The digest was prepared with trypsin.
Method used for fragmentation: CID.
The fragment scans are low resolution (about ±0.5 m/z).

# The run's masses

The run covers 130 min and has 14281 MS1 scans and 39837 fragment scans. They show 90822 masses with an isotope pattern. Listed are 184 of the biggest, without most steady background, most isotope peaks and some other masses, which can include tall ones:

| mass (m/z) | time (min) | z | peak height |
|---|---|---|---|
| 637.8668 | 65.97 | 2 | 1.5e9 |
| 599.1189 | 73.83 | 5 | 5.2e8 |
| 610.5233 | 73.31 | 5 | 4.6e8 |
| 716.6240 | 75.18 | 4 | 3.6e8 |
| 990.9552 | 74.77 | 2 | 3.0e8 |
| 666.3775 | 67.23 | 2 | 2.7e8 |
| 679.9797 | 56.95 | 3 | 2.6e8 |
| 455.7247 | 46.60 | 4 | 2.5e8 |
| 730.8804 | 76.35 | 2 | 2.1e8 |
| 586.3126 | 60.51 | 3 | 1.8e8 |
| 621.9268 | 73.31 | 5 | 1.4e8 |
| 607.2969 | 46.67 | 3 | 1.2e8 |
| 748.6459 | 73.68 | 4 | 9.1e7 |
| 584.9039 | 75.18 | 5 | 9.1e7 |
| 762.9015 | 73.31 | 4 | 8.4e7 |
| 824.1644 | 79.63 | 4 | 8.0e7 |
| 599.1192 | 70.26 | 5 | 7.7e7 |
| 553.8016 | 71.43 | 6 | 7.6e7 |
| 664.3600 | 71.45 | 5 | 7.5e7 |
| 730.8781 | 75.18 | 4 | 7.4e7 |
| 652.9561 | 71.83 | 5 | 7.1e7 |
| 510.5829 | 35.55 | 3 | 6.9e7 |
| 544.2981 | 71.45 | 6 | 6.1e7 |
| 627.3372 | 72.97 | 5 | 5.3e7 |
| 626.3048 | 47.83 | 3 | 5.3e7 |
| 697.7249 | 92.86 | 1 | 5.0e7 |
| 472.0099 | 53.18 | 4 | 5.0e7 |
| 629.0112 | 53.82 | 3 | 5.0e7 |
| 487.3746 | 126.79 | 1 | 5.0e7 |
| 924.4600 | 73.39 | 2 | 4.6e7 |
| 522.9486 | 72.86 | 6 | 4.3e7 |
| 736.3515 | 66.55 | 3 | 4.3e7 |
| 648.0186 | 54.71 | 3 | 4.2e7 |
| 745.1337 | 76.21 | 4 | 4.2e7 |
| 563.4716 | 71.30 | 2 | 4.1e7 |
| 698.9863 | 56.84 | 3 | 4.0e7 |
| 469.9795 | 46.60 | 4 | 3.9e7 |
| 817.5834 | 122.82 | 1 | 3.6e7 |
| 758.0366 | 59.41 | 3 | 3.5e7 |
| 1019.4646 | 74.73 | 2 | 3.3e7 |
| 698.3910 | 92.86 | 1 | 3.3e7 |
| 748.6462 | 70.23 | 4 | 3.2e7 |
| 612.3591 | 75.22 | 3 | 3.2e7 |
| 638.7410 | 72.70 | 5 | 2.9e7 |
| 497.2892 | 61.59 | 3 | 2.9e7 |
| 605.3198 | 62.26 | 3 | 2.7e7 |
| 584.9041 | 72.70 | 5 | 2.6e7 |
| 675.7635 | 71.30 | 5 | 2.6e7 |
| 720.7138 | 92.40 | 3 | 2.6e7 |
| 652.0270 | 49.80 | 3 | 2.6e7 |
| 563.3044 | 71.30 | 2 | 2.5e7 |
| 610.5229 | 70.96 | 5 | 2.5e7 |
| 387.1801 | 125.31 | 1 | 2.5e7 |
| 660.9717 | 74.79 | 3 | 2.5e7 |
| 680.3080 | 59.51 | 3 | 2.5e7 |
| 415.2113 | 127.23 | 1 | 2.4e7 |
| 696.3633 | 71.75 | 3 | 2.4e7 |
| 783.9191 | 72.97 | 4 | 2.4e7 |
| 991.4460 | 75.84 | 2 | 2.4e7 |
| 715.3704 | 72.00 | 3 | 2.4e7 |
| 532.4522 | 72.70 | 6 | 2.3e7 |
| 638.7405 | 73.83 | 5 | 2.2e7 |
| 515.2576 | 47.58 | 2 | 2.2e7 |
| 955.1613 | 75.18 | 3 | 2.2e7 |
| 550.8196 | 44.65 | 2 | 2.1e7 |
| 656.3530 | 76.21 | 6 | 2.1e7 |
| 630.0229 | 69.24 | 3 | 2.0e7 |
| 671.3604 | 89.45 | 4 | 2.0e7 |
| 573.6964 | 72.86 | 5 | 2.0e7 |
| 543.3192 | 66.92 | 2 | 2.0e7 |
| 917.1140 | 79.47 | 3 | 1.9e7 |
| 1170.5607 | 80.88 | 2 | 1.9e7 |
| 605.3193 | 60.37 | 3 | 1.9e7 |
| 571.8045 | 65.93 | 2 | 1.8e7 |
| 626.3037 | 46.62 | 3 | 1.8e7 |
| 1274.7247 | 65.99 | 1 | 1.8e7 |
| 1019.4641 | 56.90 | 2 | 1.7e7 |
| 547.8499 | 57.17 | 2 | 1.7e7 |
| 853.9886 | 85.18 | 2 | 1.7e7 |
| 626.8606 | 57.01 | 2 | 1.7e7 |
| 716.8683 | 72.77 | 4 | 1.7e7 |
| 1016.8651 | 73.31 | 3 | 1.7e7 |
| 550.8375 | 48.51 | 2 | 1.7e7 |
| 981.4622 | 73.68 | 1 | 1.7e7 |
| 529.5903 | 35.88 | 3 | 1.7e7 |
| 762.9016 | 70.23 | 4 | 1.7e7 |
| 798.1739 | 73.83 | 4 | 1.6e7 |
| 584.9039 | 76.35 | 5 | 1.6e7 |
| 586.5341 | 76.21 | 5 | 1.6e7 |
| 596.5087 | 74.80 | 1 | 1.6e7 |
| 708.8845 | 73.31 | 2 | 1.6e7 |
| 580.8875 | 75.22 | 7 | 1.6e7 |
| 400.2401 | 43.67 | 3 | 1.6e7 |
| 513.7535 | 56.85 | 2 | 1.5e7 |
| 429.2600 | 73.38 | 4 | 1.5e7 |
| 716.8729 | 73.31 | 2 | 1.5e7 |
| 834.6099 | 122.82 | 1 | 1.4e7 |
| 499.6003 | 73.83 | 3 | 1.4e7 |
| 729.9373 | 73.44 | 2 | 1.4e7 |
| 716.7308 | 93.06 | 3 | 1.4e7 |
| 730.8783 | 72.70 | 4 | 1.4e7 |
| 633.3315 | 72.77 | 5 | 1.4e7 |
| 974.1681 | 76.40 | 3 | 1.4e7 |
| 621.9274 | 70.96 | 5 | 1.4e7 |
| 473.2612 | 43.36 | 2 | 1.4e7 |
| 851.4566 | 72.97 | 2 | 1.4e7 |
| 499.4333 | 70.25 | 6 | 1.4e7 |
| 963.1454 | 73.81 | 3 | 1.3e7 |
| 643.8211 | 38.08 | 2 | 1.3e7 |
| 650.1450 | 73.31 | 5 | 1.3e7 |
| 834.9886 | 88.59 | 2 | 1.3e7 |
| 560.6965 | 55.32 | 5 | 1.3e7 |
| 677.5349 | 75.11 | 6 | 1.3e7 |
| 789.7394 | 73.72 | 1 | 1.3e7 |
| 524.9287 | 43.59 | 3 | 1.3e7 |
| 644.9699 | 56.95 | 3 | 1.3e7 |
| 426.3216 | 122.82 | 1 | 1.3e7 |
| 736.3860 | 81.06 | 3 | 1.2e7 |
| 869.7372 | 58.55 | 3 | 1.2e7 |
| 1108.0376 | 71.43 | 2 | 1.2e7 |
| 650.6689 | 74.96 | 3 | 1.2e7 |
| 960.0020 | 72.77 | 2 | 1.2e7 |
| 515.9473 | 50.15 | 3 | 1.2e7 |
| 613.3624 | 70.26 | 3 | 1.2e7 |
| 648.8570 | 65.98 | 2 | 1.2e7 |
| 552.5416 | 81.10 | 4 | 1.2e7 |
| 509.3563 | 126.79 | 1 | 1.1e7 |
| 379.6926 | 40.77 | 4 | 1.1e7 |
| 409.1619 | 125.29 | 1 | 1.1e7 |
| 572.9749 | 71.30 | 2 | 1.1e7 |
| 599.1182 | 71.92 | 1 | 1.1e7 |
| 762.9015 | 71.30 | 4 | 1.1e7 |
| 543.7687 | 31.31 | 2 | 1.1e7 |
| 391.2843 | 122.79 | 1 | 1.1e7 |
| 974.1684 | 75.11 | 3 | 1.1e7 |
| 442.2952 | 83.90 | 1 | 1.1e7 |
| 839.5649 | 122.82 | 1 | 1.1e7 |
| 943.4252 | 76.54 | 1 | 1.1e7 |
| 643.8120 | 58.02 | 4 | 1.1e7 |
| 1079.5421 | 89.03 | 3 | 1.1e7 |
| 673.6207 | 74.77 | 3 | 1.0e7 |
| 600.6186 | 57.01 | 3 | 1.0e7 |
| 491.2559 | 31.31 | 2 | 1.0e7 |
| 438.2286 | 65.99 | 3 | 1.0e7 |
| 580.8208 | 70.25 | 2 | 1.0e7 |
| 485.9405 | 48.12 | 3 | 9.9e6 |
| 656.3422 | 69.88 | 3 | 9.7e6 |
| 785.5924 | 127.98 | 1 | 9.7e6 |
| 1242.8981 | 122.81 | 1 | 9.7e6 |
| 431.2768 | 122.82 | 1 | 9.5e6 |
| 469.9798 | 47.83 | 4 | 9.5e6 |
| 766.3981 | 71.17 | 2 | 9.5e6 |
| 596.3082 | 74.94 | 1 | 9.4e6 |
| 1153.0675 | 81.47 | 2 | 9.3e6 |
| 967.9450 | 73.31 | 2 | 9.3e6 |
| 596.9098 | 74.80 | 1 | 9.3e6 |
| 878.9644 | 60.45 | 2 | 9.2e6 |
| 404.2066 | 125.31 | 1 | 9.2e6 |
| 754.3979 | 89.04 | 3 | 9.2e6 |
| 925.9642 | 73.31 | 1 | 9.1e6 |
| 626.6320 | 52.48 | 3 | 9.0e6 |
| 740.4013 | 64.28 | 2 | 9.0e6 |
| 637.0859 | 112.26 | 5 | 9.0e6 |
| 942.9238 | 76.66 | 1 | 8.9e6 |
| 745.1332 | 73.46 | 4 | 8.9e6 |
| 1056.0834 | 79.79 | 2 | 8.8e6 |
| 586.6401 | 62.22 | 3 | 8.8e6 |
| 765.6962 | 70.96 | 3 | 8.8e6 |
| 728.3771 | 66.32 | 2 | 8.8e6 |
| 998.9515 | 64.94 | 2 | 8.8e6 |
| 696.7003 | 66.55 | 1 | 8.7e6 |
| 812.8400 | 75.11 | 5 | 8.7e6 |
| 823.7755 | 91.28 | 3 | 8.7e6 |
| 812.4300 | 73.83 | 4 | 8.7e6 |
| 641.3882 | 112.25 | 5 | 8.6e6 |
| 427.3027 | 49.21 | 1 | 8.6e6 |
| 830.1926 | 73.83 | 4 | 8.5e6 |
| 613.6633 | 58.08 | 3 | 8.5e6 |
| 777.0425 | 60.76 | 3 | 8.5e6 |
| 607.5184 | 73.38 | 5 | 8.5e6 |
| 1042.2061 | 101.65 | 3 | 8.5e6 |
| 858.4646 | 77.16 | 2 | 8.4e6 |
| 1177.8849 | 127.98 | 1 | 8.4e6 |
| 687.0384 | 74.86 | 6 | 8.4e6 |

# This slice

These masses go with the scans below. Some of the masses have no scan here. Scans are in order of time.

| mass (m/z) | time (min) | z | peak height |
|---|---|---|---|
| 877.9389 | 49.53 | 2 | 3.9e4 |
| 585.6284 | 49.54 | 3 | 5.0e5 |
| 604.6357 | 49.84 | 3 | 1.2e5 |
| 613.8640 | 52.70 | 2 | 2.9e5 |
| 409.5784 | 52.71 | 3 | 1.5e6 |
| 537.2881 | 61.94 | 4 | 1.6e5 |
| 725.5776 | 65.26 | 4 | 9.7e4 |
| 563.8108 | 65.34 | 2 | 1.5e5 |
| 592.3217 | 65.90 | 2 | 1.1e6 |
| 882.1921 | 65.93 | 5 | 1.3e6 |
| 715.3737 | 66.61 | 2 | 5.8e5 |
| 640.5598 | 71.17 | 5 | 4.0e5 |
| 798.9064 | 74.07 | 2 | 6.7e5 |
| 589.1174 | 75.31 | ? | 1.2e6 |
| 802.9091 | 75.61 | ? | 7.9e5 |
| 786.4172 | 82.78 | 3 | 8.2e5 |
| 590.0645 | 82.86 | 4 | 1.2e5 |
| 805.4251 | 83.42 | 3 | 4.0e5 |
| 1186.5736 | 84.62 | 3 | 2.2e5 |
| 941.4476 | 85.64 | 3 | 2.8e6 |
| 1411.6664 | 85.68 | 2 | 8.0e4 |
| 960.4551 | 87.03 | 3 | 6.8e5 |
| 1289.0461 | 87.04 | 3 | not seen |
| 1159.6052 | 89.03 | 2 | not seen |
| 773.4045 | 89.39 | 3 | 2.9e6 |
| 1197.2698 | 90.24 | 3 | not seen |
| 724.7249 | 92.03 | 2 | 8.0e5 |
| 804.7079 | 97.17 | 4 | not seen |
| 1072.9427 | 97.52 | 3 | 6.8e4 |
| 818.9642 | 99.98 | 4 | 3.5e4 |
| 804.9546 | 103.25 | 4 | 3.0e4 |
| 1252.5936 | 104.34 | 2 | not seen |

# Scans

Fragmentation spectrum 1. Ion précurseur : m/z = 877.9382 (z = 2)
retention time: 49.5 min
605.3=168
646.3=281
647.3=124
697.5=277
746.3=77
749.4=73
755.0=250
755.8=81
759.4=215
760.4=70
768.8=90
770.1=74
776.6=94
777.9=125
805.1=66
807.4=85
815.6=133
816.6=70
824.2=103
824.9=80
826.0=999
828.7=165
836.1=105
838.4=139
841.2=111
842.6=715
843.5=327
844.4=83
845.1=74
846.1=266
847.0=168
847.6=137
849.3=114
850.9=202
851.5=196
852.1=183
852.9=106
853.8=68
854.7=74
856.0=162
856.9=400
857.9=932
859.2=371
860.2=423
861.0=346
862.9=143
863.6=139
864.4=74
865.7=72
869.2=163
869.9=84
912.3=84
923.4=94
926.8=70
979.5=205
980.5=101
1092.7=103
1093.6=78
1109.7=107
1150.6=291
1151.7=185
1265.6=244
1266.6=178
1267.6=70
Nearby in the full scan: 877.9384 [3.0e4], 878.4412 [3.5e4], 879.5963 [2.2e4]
Peak annotations:
- b5, 605.3
- y6, 646.3
- y6 isotope, 647.3
- y13^2+, 697.5
- y14^2+, 755.0
- b7-NH3 or y7, 759.4
- precursor-H2O^2+, 869.2
- y9, 979.5
- y9 isotope, 980.5
- y11, 1150.6
- y11 isotope, 1151.7
- y12, 1265.6
- y12 isotope, 1266.6
- b12, 1267.6
Best match: VFDKDGNGYISAAELR (0.99)

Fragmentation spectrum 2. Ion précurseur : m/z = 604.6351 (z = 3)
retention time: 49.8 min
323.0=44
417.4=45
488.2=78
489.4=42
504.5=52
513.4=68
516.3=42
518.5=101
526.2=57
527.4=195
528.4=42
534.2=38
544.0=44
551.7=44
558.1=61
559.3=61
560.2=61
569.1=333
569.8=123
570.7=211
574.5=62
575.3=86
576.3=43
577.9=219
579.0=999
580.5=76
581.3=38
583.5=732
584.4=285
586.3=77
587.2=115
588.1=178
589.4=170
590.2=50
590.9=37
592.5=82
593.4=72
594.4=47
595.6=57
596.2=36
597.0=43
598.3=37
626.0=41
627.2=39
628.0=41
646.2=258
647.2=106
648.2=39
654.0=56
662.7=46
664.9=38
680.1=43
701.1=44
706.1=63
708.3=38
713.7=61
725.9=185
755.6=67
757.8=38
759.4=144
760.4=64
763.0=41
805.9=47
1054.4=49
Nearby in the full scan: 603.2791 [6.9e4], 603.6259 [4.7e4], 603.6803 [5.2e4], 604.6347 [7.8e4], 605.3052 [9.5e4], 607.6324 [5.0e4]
Peak annotations:
- y4, 488.2
- b9^2+, 527.4
- y5, 559.3
- b10^2+, 583.5
- b11^2+, 627.2
- y6, 646.2
- y6 isotope, 647.2
- y7, 759.4
- y7 isotope, 760.4
Best match: [Carbamidomethyl]-VFDKDGNGYISAAELR (0.30); else VFDKD[Carbamidomethyl]GNGYISAAELR (0.20); else VFDK[Carbamidomethyl]DGNGYISAAELR (0.15)

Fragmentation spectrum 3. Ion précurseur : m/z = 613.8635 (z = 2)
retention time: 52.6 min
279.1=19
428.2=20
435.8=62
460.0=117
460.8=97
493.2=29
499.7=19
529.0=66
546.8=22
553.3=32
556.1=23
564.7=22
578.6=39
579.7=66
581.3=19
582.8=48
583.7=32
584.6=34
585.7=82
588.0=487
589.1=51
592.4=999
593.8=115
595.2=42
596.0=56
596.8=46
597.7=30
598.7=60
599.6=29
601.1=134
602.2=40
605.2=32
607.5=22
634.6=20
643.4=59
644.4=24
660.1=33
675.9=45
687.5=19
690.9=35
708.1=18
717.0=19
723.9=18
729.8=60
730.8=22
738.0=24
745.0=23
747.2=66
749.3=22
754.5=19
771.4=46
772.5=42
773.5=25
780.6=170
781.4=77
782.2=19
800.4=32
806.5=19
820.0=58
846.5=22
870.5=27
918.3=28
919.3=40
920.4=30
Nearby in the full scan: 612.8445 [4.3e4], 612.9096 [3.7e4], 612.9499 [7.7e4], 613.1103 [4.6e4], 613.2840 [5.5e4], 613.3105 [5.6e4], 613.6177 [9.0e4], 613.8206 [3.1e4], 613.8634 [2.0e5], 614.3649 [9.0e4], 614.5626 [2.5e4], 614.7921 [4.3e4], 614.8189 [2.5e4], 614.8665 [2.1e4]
Peak annotations:
- y10^2+, 585.7
- y5, 643.4
- y5 isotope, 644.4
- y6, 771.4
- y7, 870.5
Best match: GLADVQNLLRK (0.90)

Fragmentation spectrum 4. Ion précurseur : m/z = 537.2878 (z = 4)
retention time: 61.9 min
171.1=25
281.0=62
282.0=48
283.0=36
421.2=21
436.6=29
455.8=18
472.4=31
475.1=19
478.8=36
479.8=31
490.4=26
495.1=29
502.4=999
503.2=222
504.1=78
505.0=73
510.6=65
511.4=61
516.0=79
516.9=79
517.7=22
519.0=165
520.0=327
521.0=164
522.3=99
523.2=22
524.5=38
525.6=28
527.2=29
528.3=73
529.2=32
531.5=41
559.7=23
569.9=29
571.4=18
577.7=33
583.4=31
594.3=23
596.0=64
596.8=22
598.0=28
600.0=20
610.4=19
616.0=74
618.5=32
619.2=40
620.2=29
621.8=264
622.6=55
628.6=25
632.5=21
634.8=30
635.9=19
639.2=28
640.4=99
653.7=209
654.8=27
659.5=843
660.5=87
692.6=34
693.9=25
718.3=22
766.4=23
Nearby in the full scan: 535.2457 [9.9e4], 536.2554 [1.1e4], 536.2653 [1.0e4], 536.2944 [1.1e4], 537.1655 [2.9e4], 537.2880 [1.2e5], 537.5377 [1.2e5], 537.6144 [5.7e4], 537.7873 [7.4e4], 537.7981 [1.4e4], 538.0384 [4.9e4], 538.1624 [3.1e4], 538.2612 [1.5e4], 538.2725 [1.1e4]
Peak annotations:
- b2, 171.1
- y8^2+, 522.3
- b5, 528.3
- b5 isotope, 529.2
- y15^3+, 621.8
- y16^3+ or b12^2+, 659.5
Best match: GLIDEANQDFTNRINK[Carbamidomethyl]LK (0.60); else GLIDEANQDFTNRINKLK[Carbamidomethyl] (0.05)

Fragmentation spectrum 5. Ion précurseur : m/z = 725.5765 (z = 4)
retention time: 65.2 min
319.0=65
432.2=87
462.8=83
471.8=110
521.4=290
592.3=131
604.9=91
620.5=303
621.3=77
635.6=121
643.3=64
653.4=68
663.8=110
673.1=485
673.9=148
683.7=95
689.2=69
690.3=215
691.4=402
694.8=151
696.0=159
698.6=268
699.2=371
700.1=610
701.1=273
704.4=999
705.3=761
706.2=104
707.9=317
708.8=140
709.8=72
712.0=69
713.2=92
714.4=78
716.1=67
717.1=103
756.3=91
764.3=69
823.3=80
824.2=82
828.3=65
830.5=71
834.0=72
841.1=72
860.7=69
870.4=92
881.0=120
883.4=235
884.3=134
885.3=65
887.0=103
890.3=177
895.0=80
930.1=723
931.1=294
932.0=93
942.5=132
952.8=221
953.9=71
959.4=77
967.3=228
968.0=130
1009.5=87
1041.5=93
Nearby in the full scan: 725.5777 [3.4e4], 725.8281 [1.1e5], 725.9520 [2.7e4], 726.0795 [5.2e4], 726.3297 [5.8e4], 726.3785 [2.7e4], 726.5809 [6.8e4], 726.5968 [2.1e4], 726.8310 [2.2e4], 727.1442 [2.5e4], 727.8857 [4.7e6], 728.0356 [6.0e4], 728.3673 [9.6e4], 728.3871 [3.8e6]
Peak annotations:
- y4, 432.2
- b7^2+, 471.8
- b8^2+, 521.4
- y5, 592.3
- y15^3+, 620.5
- b15^3+, 635.6
- y16^3+, 653.4
- b16^3+, 673.1
- y11^2+, 691.4
- b11^2+, 696.0
- b6, 756.3
- y7, 883.4
- y7 isotope, 884.3
- b21^3+, 890.3
- y15^2+, 930.1
- b7, 942.5
- b15^2+, 952.8
- b8, 1041.5
Best match: HQFLETWVPDHQPC[Carbamidomethyl]QIC[Carbamidomethyl]MC[Carbamidomethyl]LSGR (0.99)

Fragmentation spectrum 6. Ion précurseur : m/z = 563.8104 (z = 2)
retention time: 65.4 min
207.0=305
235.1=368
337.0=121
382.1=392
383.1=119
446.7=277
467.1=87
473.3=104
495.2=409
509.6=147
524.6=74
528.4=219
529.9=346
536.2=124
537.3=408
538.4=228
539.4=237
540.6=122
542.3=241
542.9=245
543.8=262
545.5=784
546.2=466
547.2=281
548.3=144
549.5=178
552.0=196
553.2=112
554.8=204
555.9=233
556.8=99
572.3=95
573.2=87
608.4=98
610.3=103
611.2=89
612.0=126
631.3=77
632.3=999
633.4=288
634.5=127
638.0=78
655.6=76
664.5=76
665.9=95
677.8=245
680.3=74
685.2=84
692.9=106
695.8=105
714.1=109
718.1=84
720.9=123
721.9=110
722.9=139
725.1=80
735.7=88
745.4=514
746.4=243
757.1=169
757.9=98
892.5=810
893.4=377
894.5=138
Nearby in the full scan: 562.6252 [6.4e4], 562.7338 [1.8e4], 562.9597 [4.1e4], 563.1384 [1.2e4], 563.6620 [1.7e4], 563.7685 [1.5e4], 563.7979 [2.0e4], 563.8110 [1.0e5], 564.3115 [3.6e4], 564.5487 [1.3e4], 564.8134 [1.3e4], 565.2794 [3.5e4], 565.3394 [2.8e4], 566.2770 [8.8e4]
Peak annotations:
- a2, 207.0
- b2, 235.1
- b3, 382.1
- b3 isotope, 383.1
- y8^2+, 446.7
- a4, 467.1
- b4, 495.2
- y9^2+, 528.4
- precursor-H2O^2+, 554.8
- b5, 610.3
- y6, 632.3
- y6 isotope, 633.4
- y7, 745.4
- y7 isotope, 746.4
- y8, 892.5
- y8 isotope, 893.4
Best match: AYFLDGSLLK (0.95)

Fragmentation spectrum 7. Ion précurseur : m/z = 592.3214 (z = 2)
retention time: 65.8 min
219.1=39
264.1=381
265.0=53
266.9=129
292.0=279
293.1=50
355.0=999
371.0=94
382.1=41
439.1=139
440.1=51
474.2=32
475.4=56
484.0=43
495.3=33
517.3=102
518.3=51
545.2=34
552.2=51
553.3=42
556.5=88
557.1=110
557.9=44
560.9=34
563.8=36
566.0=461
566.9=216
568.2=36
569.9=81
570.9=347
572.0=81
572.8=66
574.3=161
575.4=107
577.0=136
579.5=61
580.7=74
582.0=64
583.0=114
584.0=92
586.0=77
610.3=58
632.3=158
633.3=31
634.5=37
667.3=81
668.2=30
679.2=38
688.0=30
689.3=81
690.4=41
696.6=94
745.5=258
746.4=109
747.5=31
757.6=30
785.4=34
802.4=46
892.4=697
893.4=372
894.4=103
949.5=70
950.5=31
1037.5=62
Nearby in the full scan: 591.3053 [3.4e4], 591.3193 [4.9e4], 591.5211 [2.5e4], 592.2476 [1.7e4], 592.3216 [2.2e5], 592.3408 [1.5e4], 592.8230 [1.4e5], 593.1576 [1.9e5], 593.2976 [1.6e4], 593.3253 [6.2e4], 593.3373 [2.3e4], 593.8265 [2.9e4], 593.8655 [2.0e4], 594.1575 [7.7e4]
Peak annotations: -
Best match: unidentified

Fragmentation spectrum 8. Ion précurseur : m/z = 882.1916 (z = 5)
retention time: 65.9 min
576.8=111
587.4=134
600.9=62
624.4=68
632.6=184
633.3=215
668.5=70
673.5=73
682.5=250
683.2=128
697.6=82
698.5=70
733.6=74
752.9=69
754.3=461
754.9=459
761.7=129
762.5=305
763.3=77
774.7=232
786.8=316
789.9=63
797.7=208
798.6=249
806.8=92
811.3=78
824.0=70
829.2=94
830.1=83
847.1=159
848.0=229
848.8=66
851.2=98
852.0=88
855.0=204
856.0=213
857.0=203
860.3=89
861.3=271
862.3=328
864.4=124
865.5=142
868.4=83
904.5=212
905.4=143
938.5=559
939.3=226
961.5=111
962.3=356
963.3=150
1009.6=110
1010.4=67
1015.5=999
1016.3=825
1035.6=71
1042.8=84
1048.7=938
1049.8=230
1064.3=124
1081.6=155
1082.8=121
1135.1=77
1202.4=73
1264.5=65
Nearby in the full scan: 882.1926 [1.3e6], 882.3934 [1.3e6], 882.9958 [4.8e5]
Peak annotations:
- y9^2+, 576.8
- b11^2+, 682.5
- y19^3+, 752.9
- b12^2+, 762.5
- y14^2+, 855.0
- b7 or y15^2+, 904.5
- y24^3+, 938.5
- y25^3+, 962.3
- y26^3+, 1015.5
- b10, 1264.5
Best match: AYHPQC[Carbamidomethyl]FTC[Carbamidomethyl]VVC[Carbamidomethyl]AC[Carbamidomethyl]PLEGTSFIVDQANQPHC[Carbamidomethyl]VPDYHK isolated at M+1 (0.30); else AYHPQC[Carbamidomethyl]FTC[Carbamidomethyl]VVC[Carbamidomethyl]AC[Carbamidomethyl]PLEGTSFIVDQAN[Deamidated]QPHC[Carbamidomethyl]VPDYHK (0.20); else AYHPQC[Carbamidomethyl]FTC[Carbamidomethyl]VVC[Carbamidomethyl]AC[Carbamidomethyl]PLEGTSFIVDQANQ[Deamidated]PHC[Carbamidomethyl]VPDYHK (0.10); else AYHPQ[Deamidated]C[Carbamidomethyl]FTC[Carbamidomethyl]VVC[Carbamidomethyl]AC[Carbamidomethyl]PLEGTSFIVDQANQPHC[Carbamidomethyl]VPDYHK (0.10)

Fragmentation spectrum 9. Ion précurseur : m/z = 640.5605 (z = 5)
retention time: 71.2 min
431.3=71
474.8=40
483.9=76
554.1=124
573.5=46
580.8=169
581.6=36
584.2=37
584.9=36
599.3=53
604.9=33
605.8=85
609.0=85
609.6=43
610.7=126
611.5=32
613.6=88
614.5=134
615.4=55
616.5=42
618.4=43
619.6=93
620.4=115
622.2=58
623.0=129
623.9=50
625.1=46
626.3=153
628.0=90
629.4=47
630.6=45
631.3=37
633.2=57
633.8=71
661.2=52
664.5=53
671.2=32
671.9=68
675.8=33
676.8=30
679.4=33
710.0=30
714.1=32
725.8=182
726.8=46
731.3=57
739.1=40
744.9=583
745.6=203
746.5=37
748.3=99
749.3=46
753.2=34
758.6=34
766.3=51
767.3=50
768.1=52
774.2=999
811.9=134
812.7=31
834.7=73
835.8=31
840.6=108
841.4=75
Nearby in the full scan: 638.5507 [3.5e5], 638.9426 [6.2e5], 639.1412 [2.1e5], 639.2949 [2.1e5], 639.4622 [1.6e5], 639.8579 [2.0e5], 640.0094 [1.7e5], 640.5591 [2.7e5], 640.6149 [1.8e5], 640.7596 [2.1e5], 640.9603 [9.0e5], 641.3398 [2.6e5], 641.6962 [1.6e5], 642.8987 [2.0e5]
Peak annotations:
- b6, 679.4
- y19^3+, 744.9
- b7-H2O, 748.3
- b7-H2O isotope, 749.3
- y20^3+, 774.2
- y14^2+ or y21^3+, 811.9
- y22^3+, 840.6
Best match: DHLLSISLSGYINYLDKNNPSKPLRVIK isolated at M+1 (0.40)

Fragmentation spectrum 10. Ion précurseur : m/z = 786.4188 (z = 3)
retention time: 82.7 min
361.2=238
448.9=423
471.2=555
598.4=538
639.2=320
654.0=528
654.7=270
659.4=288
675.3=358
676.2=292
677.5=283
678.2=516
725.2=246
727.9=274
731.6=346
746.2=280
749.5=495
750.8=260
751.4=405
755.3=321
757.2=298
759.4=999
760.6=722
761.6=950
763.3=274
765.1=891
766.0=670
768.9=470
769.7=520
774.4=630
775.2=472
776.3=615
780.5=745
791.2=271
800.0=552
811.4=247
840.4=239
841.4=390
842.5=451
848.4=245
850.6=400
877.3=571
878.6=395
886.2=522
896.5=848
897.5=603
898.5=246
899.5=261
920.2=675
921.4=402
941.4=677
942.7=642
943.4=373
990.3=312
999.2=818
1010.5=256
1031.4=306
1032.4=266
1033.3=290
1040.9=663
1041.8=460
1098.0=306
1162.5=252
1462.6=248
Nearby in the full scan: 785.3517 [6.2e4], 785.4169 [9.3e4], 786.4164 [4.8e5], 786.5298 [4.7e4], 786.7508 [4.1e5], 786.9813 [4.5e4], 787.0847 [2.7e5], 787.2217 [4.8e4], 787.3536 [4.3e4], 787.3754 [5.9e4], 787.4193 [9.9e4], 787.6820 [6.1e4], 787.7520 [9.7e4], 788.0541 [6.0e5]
Peak annotations:
- y3, 361.2
- y8^2+, 448.9
- y11^2+, 598.4
- b10^2+, 639.2
- b5, 678.2
- b12^2+, 731.6
- y7, 759.4
- a6, 763.3
- precursor-H2O^3+, 780.5
- b6, 791.2
- b13^2+, 800.0
- y15^2+, 840.4
- b14^2+, 850.6
- b15^2+, 886.2
- y8, 896.5
- y8 isotope, 897.5
- b7, 920.2
- b16^2+, 942.7
- b17^2+, 999.2
- y18-H2O^2+, 1010.5
- b8, 1033.3
- b9, 1162.5
Best match: RYNEDLELEDAIHTAILTLK (0.99)

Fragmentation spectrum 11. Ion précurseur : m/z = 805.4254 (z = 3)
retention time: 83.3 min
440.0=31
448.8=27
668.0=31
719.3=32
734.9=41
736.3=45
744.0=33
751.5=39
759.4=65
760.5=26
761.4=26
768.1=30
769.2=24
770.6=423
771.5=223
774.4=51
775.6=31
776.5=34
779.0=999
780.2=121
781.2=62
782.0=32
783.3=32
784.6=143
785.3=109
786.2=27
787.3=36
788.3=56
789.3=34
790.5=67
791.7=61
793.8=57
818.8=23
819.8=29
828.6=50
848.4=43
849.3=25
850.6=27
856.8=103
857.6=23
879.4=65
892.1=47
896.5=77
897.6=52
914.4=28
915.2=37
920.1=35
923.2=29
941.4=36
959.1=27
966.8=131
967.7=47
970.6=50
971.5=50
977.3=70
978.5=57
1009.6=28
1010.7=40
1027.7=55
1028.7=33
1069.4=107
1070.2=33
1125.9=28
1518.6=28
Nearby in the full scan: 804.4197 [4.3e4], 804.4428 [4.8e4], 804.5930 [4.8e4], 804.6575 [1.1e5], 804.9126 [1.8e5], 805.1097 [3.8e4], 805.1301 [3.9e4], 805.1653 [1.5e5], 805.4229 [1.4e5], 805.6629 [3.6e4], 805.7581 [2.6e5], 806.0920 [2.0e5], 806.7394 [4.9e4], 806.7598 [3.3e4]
Against scan 10, the neutral mass is about 57.02 Da heavier. Shared peaks include scan 10's y7 and y8. Shifted by that mass, divided by the ion's charge: that scan's b6 to 848.4, b7 to 977.3, b13^2+ to 828.6, b15^2+ to 914.4.
Peak annotations:
- y7, 759.4
- y7 isotope, 760.5
- b13^2+, 828.6
- b6, 848.4
- b6 isotope, 849.3
- y8, 896.5
- y8 isotope, 897.6
- b15^2+, 914.4
- b7, 977.3
- y9, 1009.6
- b18-H2O^2+ or b18-NH3^2+, 1069.4
- b12, 1518.6
Best match: [Carbamidomethyl]-RYNEDLELEDAIHTAILTLK (0.65)

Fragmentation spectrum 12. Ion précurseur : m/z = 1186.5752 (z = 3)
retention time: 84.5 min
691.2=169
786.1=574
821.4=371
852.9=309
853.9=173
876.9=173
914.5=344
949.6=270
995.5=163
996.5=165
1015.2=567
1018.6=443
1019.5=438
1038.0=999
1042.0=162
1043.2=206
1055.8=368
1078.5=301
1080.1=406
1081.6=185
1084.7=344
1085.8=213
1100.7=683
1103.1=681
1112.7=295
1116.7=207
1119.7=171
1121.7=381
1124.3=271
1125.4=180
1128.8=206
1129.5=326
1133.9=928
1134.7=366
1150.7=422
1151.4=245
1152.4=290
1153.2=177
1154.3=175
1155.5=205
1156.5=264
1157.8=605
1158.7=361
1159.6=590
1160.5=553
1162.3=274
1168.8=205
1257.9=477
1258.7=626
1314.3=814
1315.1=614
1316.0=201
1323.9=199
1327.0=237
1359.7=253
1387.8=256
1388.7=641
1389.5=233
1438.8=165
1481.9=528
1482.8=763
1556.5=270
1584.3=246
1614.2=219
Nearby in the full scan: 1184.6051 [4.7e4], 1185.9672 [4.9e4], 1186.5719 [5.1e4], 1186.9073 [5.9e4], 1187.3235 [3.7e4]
Peak annotations:
- y14^2+, 786.1
- y25^3+ or y16-H2O^2+, 876.9
- y17^2+, 914.5
- b20^2+, 1043.2
- y20^2+, 1080.1
- y10-NH3 or y31-H2O^3+, 1112.7
- y10 or y21^2+, 1129.5
- b22^2+, 1150.7
- b10-NH3, 1155.5
- y24^2+, 1257.9
- y11, 1258.7
- y25^2+, 1315.1
- y26^2+, 1388.7
- y27^2+, 1438.8
- b30-H2O^2+, 1584.3
Best match: FGQDFSTFLEAGVEMAGQ[Deamidated]APSQEDRAQ[Deamidated]VVSILK (0.65); else FGQ[Deamidated]DFSTFLEAGVEMAGQAPSQEDRAQ[Deamidated]VVSILK (0.10)

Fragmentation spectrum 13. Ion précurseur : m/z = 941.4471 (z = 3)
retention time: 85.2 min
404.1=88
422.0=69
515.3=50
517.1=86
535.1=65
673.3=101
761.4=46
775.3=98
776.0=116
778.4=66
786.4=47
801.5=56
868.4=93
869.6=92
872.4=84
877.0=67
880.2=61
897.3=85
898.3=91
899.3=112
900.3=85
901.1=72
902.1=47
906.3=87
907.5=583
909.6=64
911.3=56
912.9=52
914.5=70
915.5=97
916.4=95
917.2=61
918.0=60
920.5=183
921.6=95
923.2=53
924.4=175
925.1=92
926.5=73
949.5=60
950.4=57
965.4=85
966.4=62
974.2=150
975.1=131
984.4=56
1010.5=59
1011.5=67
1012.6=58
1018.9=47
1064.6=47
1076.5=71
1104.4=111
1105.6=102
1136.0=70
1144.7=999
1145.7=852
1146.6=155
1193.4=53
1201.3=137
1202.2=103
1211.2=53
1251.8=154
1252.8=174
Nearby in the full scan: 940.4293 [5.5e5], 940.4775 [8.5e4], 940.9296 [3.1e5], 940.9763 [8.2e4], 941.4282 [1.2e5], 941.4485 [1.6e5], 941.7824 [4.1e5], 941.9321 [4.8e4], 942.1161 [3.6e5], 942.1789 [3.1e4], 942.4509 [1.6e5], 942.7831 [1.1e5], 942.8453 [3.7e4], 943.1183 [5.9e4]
Peak annotations:
- b3-H2O, 404.1
- b3, 422.0
- y4, 515.3
- b4-H2O, 517.1
- b4, 535.1
- y6, 673.3
- b6, 761.4
- y13^2+, 775.3
- y7, 786.4
- b14^2+, 880.2
- y8, 949.5
- y16^2+, 974.2
- b16^2+, 1018.9
- y9, 1064.6
- y19^2+, 1144.7
- y20^2+, 1201.3
- b20^2+, 1211.2
- y21^2+, 1251.8
Best match: C[Carbamidomethyl]C[Carbamidomethyl]TLPEDQRLPC[Carbamidomethyl]VEDYLSAILNR (0.99)

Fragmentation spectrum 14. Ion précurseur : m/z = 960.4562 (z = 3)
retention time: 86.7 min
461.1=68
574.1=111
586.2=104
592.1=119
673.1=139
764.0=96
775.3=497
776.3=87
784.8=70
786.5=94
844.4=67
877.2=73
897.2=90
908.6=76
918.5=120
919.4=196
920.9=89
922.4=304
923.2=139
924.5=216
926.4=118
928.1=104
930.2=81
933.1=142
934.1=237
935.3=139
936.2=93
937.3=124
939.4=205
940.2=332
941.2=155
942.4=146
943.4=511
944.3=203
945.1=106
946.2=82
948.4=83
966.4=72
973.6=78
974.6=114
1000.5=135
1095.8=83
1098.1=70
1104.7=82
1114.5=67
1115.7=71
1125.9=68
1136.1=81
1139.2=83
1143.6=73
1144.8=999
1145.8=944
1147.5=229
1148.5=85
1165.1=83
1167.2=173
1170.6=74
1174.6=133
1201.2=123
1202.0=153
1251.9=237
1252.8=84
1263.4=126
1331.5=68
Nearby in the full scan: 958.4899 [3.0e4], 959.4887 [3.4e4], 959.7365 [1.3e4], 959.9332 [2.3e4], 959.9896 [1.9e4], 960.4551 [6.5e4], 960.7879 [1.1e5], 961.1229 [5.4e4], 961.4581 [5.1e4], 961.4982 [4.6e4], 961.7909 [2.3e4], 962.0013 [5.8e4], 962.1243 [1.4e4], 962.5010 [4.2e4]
Compared with scan 13, this peptide measures about 57.03 Da heavier. Shared peaks include scan 13's y7, y13^2+, y19^2+, y20^2+ and y21^2+. Shifted by that mass, divided by the ion's charge: that scan's b4 to 592.1, b14^2+ to 908.6.
Peak annotations:
- b3-H2O, 461.1
- b4-H2O, 574.1
- y5, 586.2
- b4, 592.1
- y13^2+, 775.3
- y7, 786.5
- b14^2+, 908.6
- b15^2+, 966.4
- y19^2+, 1144.8
- b18^2+, 1147.5
- y20^2+, 1201.2
- y21^2+, 1251.9
- y22^2+, 1331.5
Best match: [Carbamidomethyl]-C[Carbamidomethyl]C[Carbamidomethyl]TLPEDQRLPC[Carbamidomethyl]VEDYLSAILNR (0.90)

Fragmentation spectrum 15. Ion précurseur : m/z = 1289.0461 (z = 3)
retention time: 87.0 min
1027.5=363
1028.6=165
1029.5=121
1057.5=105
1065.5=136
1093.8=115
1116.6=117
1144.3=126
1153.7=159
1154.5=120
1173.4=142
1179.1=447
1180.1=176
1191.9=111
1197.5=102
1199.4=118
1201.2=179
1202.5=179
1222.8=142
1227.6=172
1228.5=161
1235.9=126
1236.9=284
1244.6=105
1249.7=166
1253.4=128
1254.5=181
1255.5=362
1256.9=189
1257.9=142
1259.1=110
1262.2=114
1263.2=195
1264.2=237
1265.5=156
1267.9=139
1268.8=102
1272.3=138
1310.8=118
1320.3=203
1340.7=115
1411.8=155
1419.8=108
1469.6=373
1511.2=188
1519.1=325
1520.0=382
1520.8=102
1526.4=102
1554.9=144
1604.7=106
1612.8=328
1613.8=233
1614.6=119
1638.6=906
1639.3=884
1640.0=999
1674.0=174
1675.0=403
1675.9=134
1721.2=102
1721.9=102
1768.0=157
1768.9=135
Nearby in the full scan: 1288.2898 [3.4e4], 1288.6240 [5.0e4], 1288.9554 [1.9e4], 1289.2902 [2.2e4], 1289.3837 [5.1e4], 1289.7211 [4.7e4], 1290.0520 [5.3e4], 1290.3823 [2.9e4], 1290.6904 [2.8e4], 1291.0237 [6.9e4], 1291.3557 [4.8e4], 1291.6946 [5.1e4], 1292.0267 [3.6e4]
Peak annotations:
- y10, 1027.5
- y10 isotope, 1028.6
- y22^2+, 1153.7
- y12, 1227.6
- y12 isotope, 1228.5
- b24^2+, 1263.2
- y13, 1340.7
- b27^2+, 1419.8
- y14, 1469.6
- y28^2+, 1519.1
- y31^2+, 1638.6
- y32^2+, 1674.0
Best match: NSFGLAPAAPLQVH[Carbamidomethyl]VPLSPNQTVEISLPLNTVGSVLK (0.35)

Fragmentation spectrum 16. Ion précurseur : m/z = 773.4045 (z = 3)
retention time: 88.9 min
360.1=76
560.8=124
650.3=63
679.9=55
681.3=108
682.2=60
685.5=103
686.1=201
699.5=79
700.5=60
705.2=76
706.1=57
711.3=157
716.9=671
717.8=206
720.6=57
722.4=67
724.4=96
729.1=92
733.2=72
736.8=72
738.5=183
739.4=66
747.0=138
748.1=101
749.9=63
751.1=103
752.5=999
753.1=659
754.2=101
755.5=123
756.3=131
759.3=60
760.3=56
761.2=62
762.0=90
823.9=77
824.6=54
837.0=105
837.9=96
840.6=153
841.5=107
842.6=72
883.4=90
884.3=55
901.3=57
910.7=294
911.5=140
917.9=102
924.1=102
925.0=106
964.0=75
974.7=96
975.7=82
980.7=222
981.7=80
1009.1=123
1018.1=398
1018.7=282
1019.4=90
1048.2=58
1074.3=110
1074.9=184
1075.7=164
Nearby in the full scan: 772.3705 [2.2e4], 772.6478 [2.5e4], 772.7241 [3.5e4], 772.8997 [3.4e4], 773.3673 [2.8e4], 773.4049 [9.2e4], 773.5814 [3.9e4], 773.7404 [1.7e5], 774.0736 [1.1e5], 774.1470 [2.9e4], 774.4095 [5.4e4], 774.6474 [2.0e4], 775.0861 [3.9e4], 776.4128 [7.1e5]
Peak annotations:
- y11^2+, 679.9
- y6-H2O, 699.5
- y18^3+, 716.9
- b7-H2O, 756.3
- y14^2+, 837.0
- y15^2+, 910.7
- y16^2+, 974.7
- y17^2+, 1018.1
- y18^2+, 1074.9
Best match: AVLSQFQADLD[Carbamidomethyl]NLEKEITAR (0.25); else AVLSQFQADLDNLE[Carbamidomethyl]KEITAR (0.10)

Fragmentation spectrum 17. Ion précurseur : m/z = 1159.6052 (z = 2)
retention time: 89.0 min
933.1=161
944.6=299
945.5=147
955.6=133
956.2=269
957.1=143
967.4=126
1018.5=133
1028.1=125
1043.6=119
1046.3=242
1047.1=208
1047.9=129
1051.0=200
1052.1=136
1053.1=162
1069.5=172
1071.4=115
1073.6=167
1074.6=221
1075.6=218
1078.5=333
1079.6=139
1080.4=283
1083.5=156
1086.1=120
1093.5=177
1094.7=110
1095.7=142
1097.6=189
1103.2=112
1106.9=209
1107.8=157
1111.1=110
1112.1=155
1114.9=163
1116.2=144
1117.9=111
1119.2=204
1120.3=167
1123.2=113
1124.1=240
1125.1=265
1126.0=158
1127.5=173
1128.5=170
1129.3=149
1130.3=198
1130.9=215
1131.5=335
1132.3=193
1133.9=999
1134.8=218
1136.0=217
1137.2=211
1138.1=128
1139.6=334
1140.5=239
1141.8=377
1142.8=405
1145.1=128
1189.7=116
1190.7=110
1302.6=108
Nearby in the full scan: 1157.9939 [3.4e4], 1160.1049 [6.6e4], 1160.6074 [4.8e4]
Peak annotations: -
Best match: no peptide assigned

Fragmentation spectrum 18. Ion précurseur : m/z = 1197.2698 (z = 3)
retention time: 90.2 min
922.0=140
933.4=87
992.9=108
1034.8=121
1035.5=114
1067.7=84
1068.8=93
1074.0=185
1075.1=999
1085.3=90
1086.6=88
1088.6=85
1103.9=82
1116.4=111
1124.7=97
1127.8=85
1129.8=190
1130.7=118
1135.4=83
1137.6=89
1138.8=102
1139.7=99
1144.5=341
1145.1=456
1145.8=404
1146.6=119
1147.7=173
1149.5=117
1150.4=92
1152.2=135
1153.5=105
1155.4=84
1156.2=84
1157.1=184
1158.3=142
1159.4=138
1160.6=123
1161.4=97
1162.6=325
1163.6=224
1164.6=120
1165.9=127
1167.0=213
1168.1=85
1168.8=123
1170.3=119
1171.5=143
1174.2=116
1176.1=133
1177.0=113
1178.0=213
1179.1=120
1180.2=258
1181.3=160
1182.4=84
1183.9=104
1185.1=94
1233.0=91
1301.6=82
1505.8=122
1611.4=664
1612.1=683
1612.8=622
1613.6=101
Peak annotations:
- b23^2+, 1145.8
- y30^2+, 1611.4
Best match: GTPIPDSSSTLASGEFTGVKELDDISQEIAQLQR (0.55); else VGIQTDEKGHILVDEFQNTNVKGVYAVGDVC[Carbamidomethyl]GK (0.10)

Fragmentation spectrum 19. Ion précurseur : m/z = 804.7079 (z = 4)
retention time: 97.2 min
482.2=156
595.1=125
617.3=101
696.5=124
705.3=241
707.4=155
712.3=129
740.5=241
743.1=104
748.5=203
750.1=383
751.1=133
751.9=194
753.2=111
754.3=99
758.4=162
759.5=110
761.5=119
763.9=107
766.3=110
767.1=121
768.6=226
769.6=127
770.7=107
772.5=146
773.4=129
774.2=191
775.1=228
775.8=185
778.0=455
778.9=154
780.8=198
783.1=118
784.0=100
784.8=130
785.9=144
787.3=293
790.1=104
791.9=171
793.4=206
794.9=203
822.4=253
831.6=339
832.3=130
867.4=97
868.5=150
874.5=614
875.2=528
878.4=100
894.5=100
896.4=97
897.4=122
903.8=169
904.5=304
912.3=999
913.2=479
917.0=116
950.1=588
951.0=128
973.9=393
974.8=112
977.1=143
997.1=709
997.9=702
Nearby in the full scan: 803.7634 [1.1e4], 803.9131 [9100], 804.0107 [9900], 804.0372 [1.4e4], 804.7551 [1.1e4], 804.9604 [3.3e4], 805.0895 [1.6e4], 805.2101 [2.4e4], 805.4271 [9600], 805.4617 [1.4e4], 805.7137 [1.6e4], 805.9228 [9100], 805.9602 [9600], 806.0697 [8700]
Peak annotations:
- b5, 482.2
- y5, 617.3
- y23^3+, 750.1
- y25^3+, 831.6
- y26^3+, 874.5
- y27^3+, 912.3
- y28^3+, 950.1
- y29^3+, 973.9
Best match: LLAALLEDEGGNGRPLLQAAKGLAGAVSELLR (0.98)

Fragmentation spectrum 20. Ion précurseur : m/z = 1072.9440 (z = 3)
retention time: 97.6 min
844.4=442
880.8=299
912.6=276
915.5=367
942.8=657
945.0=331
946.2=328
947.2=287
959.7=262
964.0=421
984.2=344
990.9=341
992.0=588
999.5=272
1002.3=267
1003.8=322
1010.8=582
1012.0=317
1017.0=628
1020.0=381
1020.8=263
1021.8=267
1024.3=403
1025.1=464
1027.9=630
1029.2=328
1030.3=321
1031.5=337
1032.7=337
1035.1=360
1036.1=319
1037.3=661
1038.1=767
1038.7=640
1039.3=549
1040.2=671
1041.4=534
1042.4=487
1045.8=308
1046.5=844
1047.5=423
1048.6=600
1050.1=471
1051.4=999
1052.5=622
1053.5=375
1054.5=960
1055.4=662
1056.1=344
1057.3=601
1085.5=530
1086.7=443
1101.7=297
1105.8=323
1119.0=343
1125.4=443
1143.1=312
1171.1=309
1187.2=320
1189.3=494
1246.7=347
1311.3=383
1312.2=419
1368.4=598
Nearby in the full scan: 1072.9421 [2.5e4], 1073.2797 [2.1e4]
Peak annotations:
- y8, 844.4
- y9, 915.5
- y20^2+, 1010.8
- y11, 1085.5
- y11 isotope, 1086.7
- y24^2+, 1189.3
- y25^2+, 1246.7
- y26^2+, 1311.3
Best match: LLAALLEDEGGNGRPLLQAAKGLAGAVSELLR isolated at M+1 (0.50); else LLAALLEDEGGN[Deamidated]GRPLLQAAKGLAGAVSELLR (0.25)

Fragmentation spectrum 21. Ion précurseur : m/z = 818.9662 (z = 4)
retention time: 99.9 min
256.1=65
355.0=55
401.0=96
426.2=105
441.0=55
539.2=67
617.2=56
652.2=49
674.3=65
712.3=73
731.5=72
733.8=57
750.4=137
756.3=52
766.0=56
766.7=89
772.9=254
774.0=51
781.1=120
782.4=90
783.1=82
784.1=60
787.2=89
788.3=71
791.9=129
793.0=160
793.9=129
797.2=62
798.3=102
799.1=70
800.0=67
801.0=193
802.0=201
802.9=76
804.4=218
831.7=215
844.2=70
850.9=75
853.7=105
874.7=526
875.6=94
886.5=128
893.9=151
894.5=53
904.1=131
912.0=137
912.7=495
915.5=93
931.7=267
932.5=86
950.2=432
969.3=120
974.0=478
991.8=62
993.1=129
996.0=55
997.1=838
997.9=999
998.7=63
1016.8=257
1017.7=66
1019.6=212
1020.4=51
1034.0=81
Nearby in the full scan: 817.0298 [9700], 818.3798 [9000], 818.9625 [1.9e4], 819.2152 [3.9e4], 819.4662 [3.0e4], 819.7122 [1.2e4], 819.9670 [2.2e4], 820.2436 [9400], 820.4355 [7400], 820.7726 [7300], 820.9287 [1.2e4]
Compared with scan 19, the neutral mass is about 57.03 Da heavier. Recurring here: that scan's y5, y23^3+, y25^3+, y26^3+, y28^3+ and y29^3+. Shifted by that mass: that scan's b5 to 539.2.
Peak annotations:
- b3, 355.0
- y3, 401.0
- b4, 426.2
- b5, 539.2
- y5, 617.2
- y23^3+, 750.4
- b15^2+, 782.4
- y25^3+, 831.7
- y26^3+, 874.7
- b17-H2O^2+ or b27^3+, 886.5
- y18^2+, 904.1
- y9, 915.5
- y28^3+, 950.2
- y29^3+, 974.0
- y30^3+, 997.1
Best match: [Carbamidomethyl]-LLAALLEDEGGNGRPLLQAAKGLAGAVSELLR (0.70)

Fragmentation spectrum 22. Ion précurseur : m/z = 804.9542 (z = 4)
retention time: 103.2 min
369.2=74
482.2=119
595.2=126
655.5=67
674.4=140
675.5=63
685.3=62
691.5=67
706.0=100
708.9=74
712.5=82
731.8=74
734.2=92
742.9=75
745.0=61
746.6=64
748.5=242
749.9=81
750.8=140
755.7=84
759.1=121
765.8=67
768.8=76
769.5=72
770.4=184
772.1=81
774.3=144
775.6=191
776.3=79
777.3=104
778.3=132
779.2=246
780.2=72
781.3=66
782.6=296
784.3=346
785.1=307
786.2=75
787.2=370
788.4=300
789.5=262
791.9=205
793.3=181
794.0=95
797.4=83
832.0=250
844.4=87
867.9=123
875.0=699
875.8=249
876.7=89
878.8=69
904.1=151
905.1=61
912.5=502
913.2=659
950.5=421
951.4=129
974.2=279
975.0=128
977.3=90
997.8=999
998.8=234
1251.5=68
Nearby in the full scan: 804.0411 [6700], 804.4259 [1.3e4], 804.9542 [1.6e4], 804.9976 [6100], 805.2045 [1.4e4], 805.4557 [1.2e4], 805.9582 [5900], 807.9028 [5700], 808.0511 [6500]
Against scan 19, the neutral mass is about 0.99 Da heavier. The peaks in common include that scan's b5, y25^3+ and y27^3+.
Peak annotations:
- b4, 369.2
- b5, 482.2
- b6, 595.2
- y20^3+, 674.4
- b14^2+, 706.0
- y21^3+, 712.5
- y23^3+, 750.8
- y7-H2O, 769.5
- y7-NH3, 770.4
- y7, 787.2
- b24^3+, 791.9
- y25^3+, 832.0
- y8, 844.4
- b17^2+ or b27^3+, 867.9
- y26^3+, 875.0
- y18^2+, 904.1
- y27^3+, 912.5
- y28^3+ or b9-H2O, 950.5
- y30^3+, 997.8
- b26^2+, 1251.5
Best match: LLAALLEDEGGN[Deamidated]GRPLLQAAKGLAGAVSELLR (0.75)

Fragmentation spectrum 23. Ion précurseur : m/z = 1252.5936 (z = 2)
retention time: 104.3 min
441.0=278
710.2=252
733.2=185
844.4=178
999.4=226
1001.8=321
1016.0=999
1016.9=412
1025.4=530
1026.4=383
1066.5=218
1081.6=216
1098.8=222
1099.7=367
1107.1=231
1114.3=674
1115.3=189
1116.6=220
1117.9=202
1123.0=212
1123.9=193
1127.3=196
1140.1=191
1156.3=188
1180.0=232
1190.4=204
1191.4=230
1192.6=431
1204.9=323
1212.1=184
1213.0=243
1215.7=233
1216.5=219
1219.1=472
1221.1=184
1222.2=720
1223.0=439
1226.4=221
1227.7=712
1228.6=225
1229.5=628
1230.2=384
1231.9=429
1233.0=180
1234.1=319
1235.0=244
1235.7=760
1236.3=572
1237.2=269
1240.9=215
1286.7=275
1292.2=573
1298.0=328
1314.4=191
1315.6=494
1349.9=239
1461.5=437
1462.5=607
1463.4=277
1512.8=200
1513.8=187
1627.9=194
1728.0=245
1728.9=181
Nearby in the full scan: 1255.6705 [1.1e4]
Peak annotations:
- b7-H2O, 710.2
- y8, 999.4
- b10-H2O, 1025.4
- b10-H2O isotope, 1026.4
- y9, 1098.8
- b11, 1190.4
- y10, 1227.7
- y10 isotope, 1228.6
- y11, 1314.4
- y12, 1461.5
Best match: [Carbamidomethyl]-VNAEGTVDTVFSEVC[Carbamidomethyl]TYLDSLK (0.35)

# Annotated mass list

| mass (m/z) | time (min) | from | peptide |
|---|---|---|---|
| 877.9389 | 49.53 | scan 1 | VFDKDGNGYISAAELR |
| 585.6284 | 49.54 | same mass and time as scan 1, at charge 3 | VFDKDGNGYISAAELR |
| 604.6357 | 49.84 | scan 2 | [Carbamidomethyl]-VFDKDGNGYISAAELR (only a guess) |
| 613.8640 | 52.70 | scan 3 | GLADVQNLLRK |
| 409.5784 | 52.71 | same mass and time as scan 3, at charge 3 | GLADVQNLLRK |
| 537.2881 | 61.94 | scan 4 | GLIDEANQDFTNRINK[Carbamidomethyl]LK (uncertain) |
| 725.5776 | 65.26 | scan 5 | HQFLETWVPDHQPC[Carbamidomethyl]QIC[Carbamidomethyl]MC[Carbamidomethyl]LSGR |
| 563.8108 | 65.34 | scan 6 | AYFLDGSLLK |
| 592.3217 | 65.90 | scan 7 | no label |
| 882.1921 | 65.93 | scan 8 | AYHPQC[Carbamidomethyl]FTC[Carbamidomethyl]VVC[Carbamidomethyl]AC[Carbamidomethyl]PLEGTSFIVDQANQPHC[Carbamidomethyl]VPDYHK isolated at M+1 (only a guess) |
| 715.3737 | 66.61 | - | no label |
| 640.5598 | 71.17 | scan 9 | DHLLSISLSGYINYLDKNNPSKPLRVIK isolated at M+1 (only a guess) |
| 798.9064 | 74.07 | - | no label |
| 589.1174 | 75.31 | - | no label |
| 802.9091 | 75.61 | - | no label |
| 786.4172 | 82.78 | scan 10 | RYNEDLELEDAIHTAILTLK |
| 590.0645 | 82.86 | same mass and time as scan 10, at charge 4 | RYNEDLELEDAIHTAILTLK |
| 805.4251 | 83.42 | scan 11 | [Carbamidomethyl]-RYNEDLELEDAIHTAILTLK (uncertain) |
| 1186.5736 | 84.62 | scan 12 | FGQDFSTFLEAGVEMAGQ[Deamidated]APSQEDRAQ[Deamidated]VVSILK (uncertain) |
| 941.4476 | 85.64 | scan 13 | C[Carbamidomethyl]C[Carbamidomethyl]TLPEDQRLPC[Carbamidomethyl]VEDYLSAILNR |
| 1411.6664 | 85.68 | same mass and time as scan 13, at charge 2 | C[Carbamidomethyl]C[Carbamidomethyl]TLPEDQRLPC[Carbamidomethyl]VEDYLSAILNR |
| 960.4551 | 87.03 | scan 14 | [Carbamidomethyl]-C[Carbamidomethyl]C[Carbamidomethyl]TLPEDQRLPC[Carbamidomethyl]VEDYLSAILNR |
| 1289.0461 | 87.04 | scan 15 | NSFGLAPAAPLQVH[Carbamidomethyl]VPLSPNQTVEISLPLNTVGSVLK (only a guess) |
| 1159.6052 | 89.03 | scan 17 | no label |
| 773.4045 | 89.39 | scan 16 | AVLSQFQADLD[Carbamidomethyl]NLEKEITAR (only a guess) |
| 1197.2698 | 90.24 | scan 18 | GTPIPDSSSTLASGEFTGVKELDDISQEIAQLQR (uncertain) |
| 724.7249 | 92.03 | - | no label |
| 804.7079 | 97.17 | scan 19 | LLAALLEDEGGNGRPLLQAAKGLAGAVSELLR |
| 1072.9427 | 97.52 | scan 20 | LLAALLEDEGGNGRPLLQAAKGLAGAVSELLR isolated at M+1 (uncertain) |
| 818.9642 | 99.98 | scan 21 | [Carbamidomethyl]-LLAALLEDEGGNGRPLLQAAKGLAGAVSELLR (uncertain) |
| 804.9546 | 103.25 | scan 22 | LLAALLEDEGGN[Deamidated]GRPLLQAAKGLAGAVSELLR (uncertain) |
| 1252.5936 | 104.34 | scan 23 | [Carbamidomethyl]-VNAEGTVDTVFSEVC[Carbamidomethyl]TYLDSLK (only a guess) |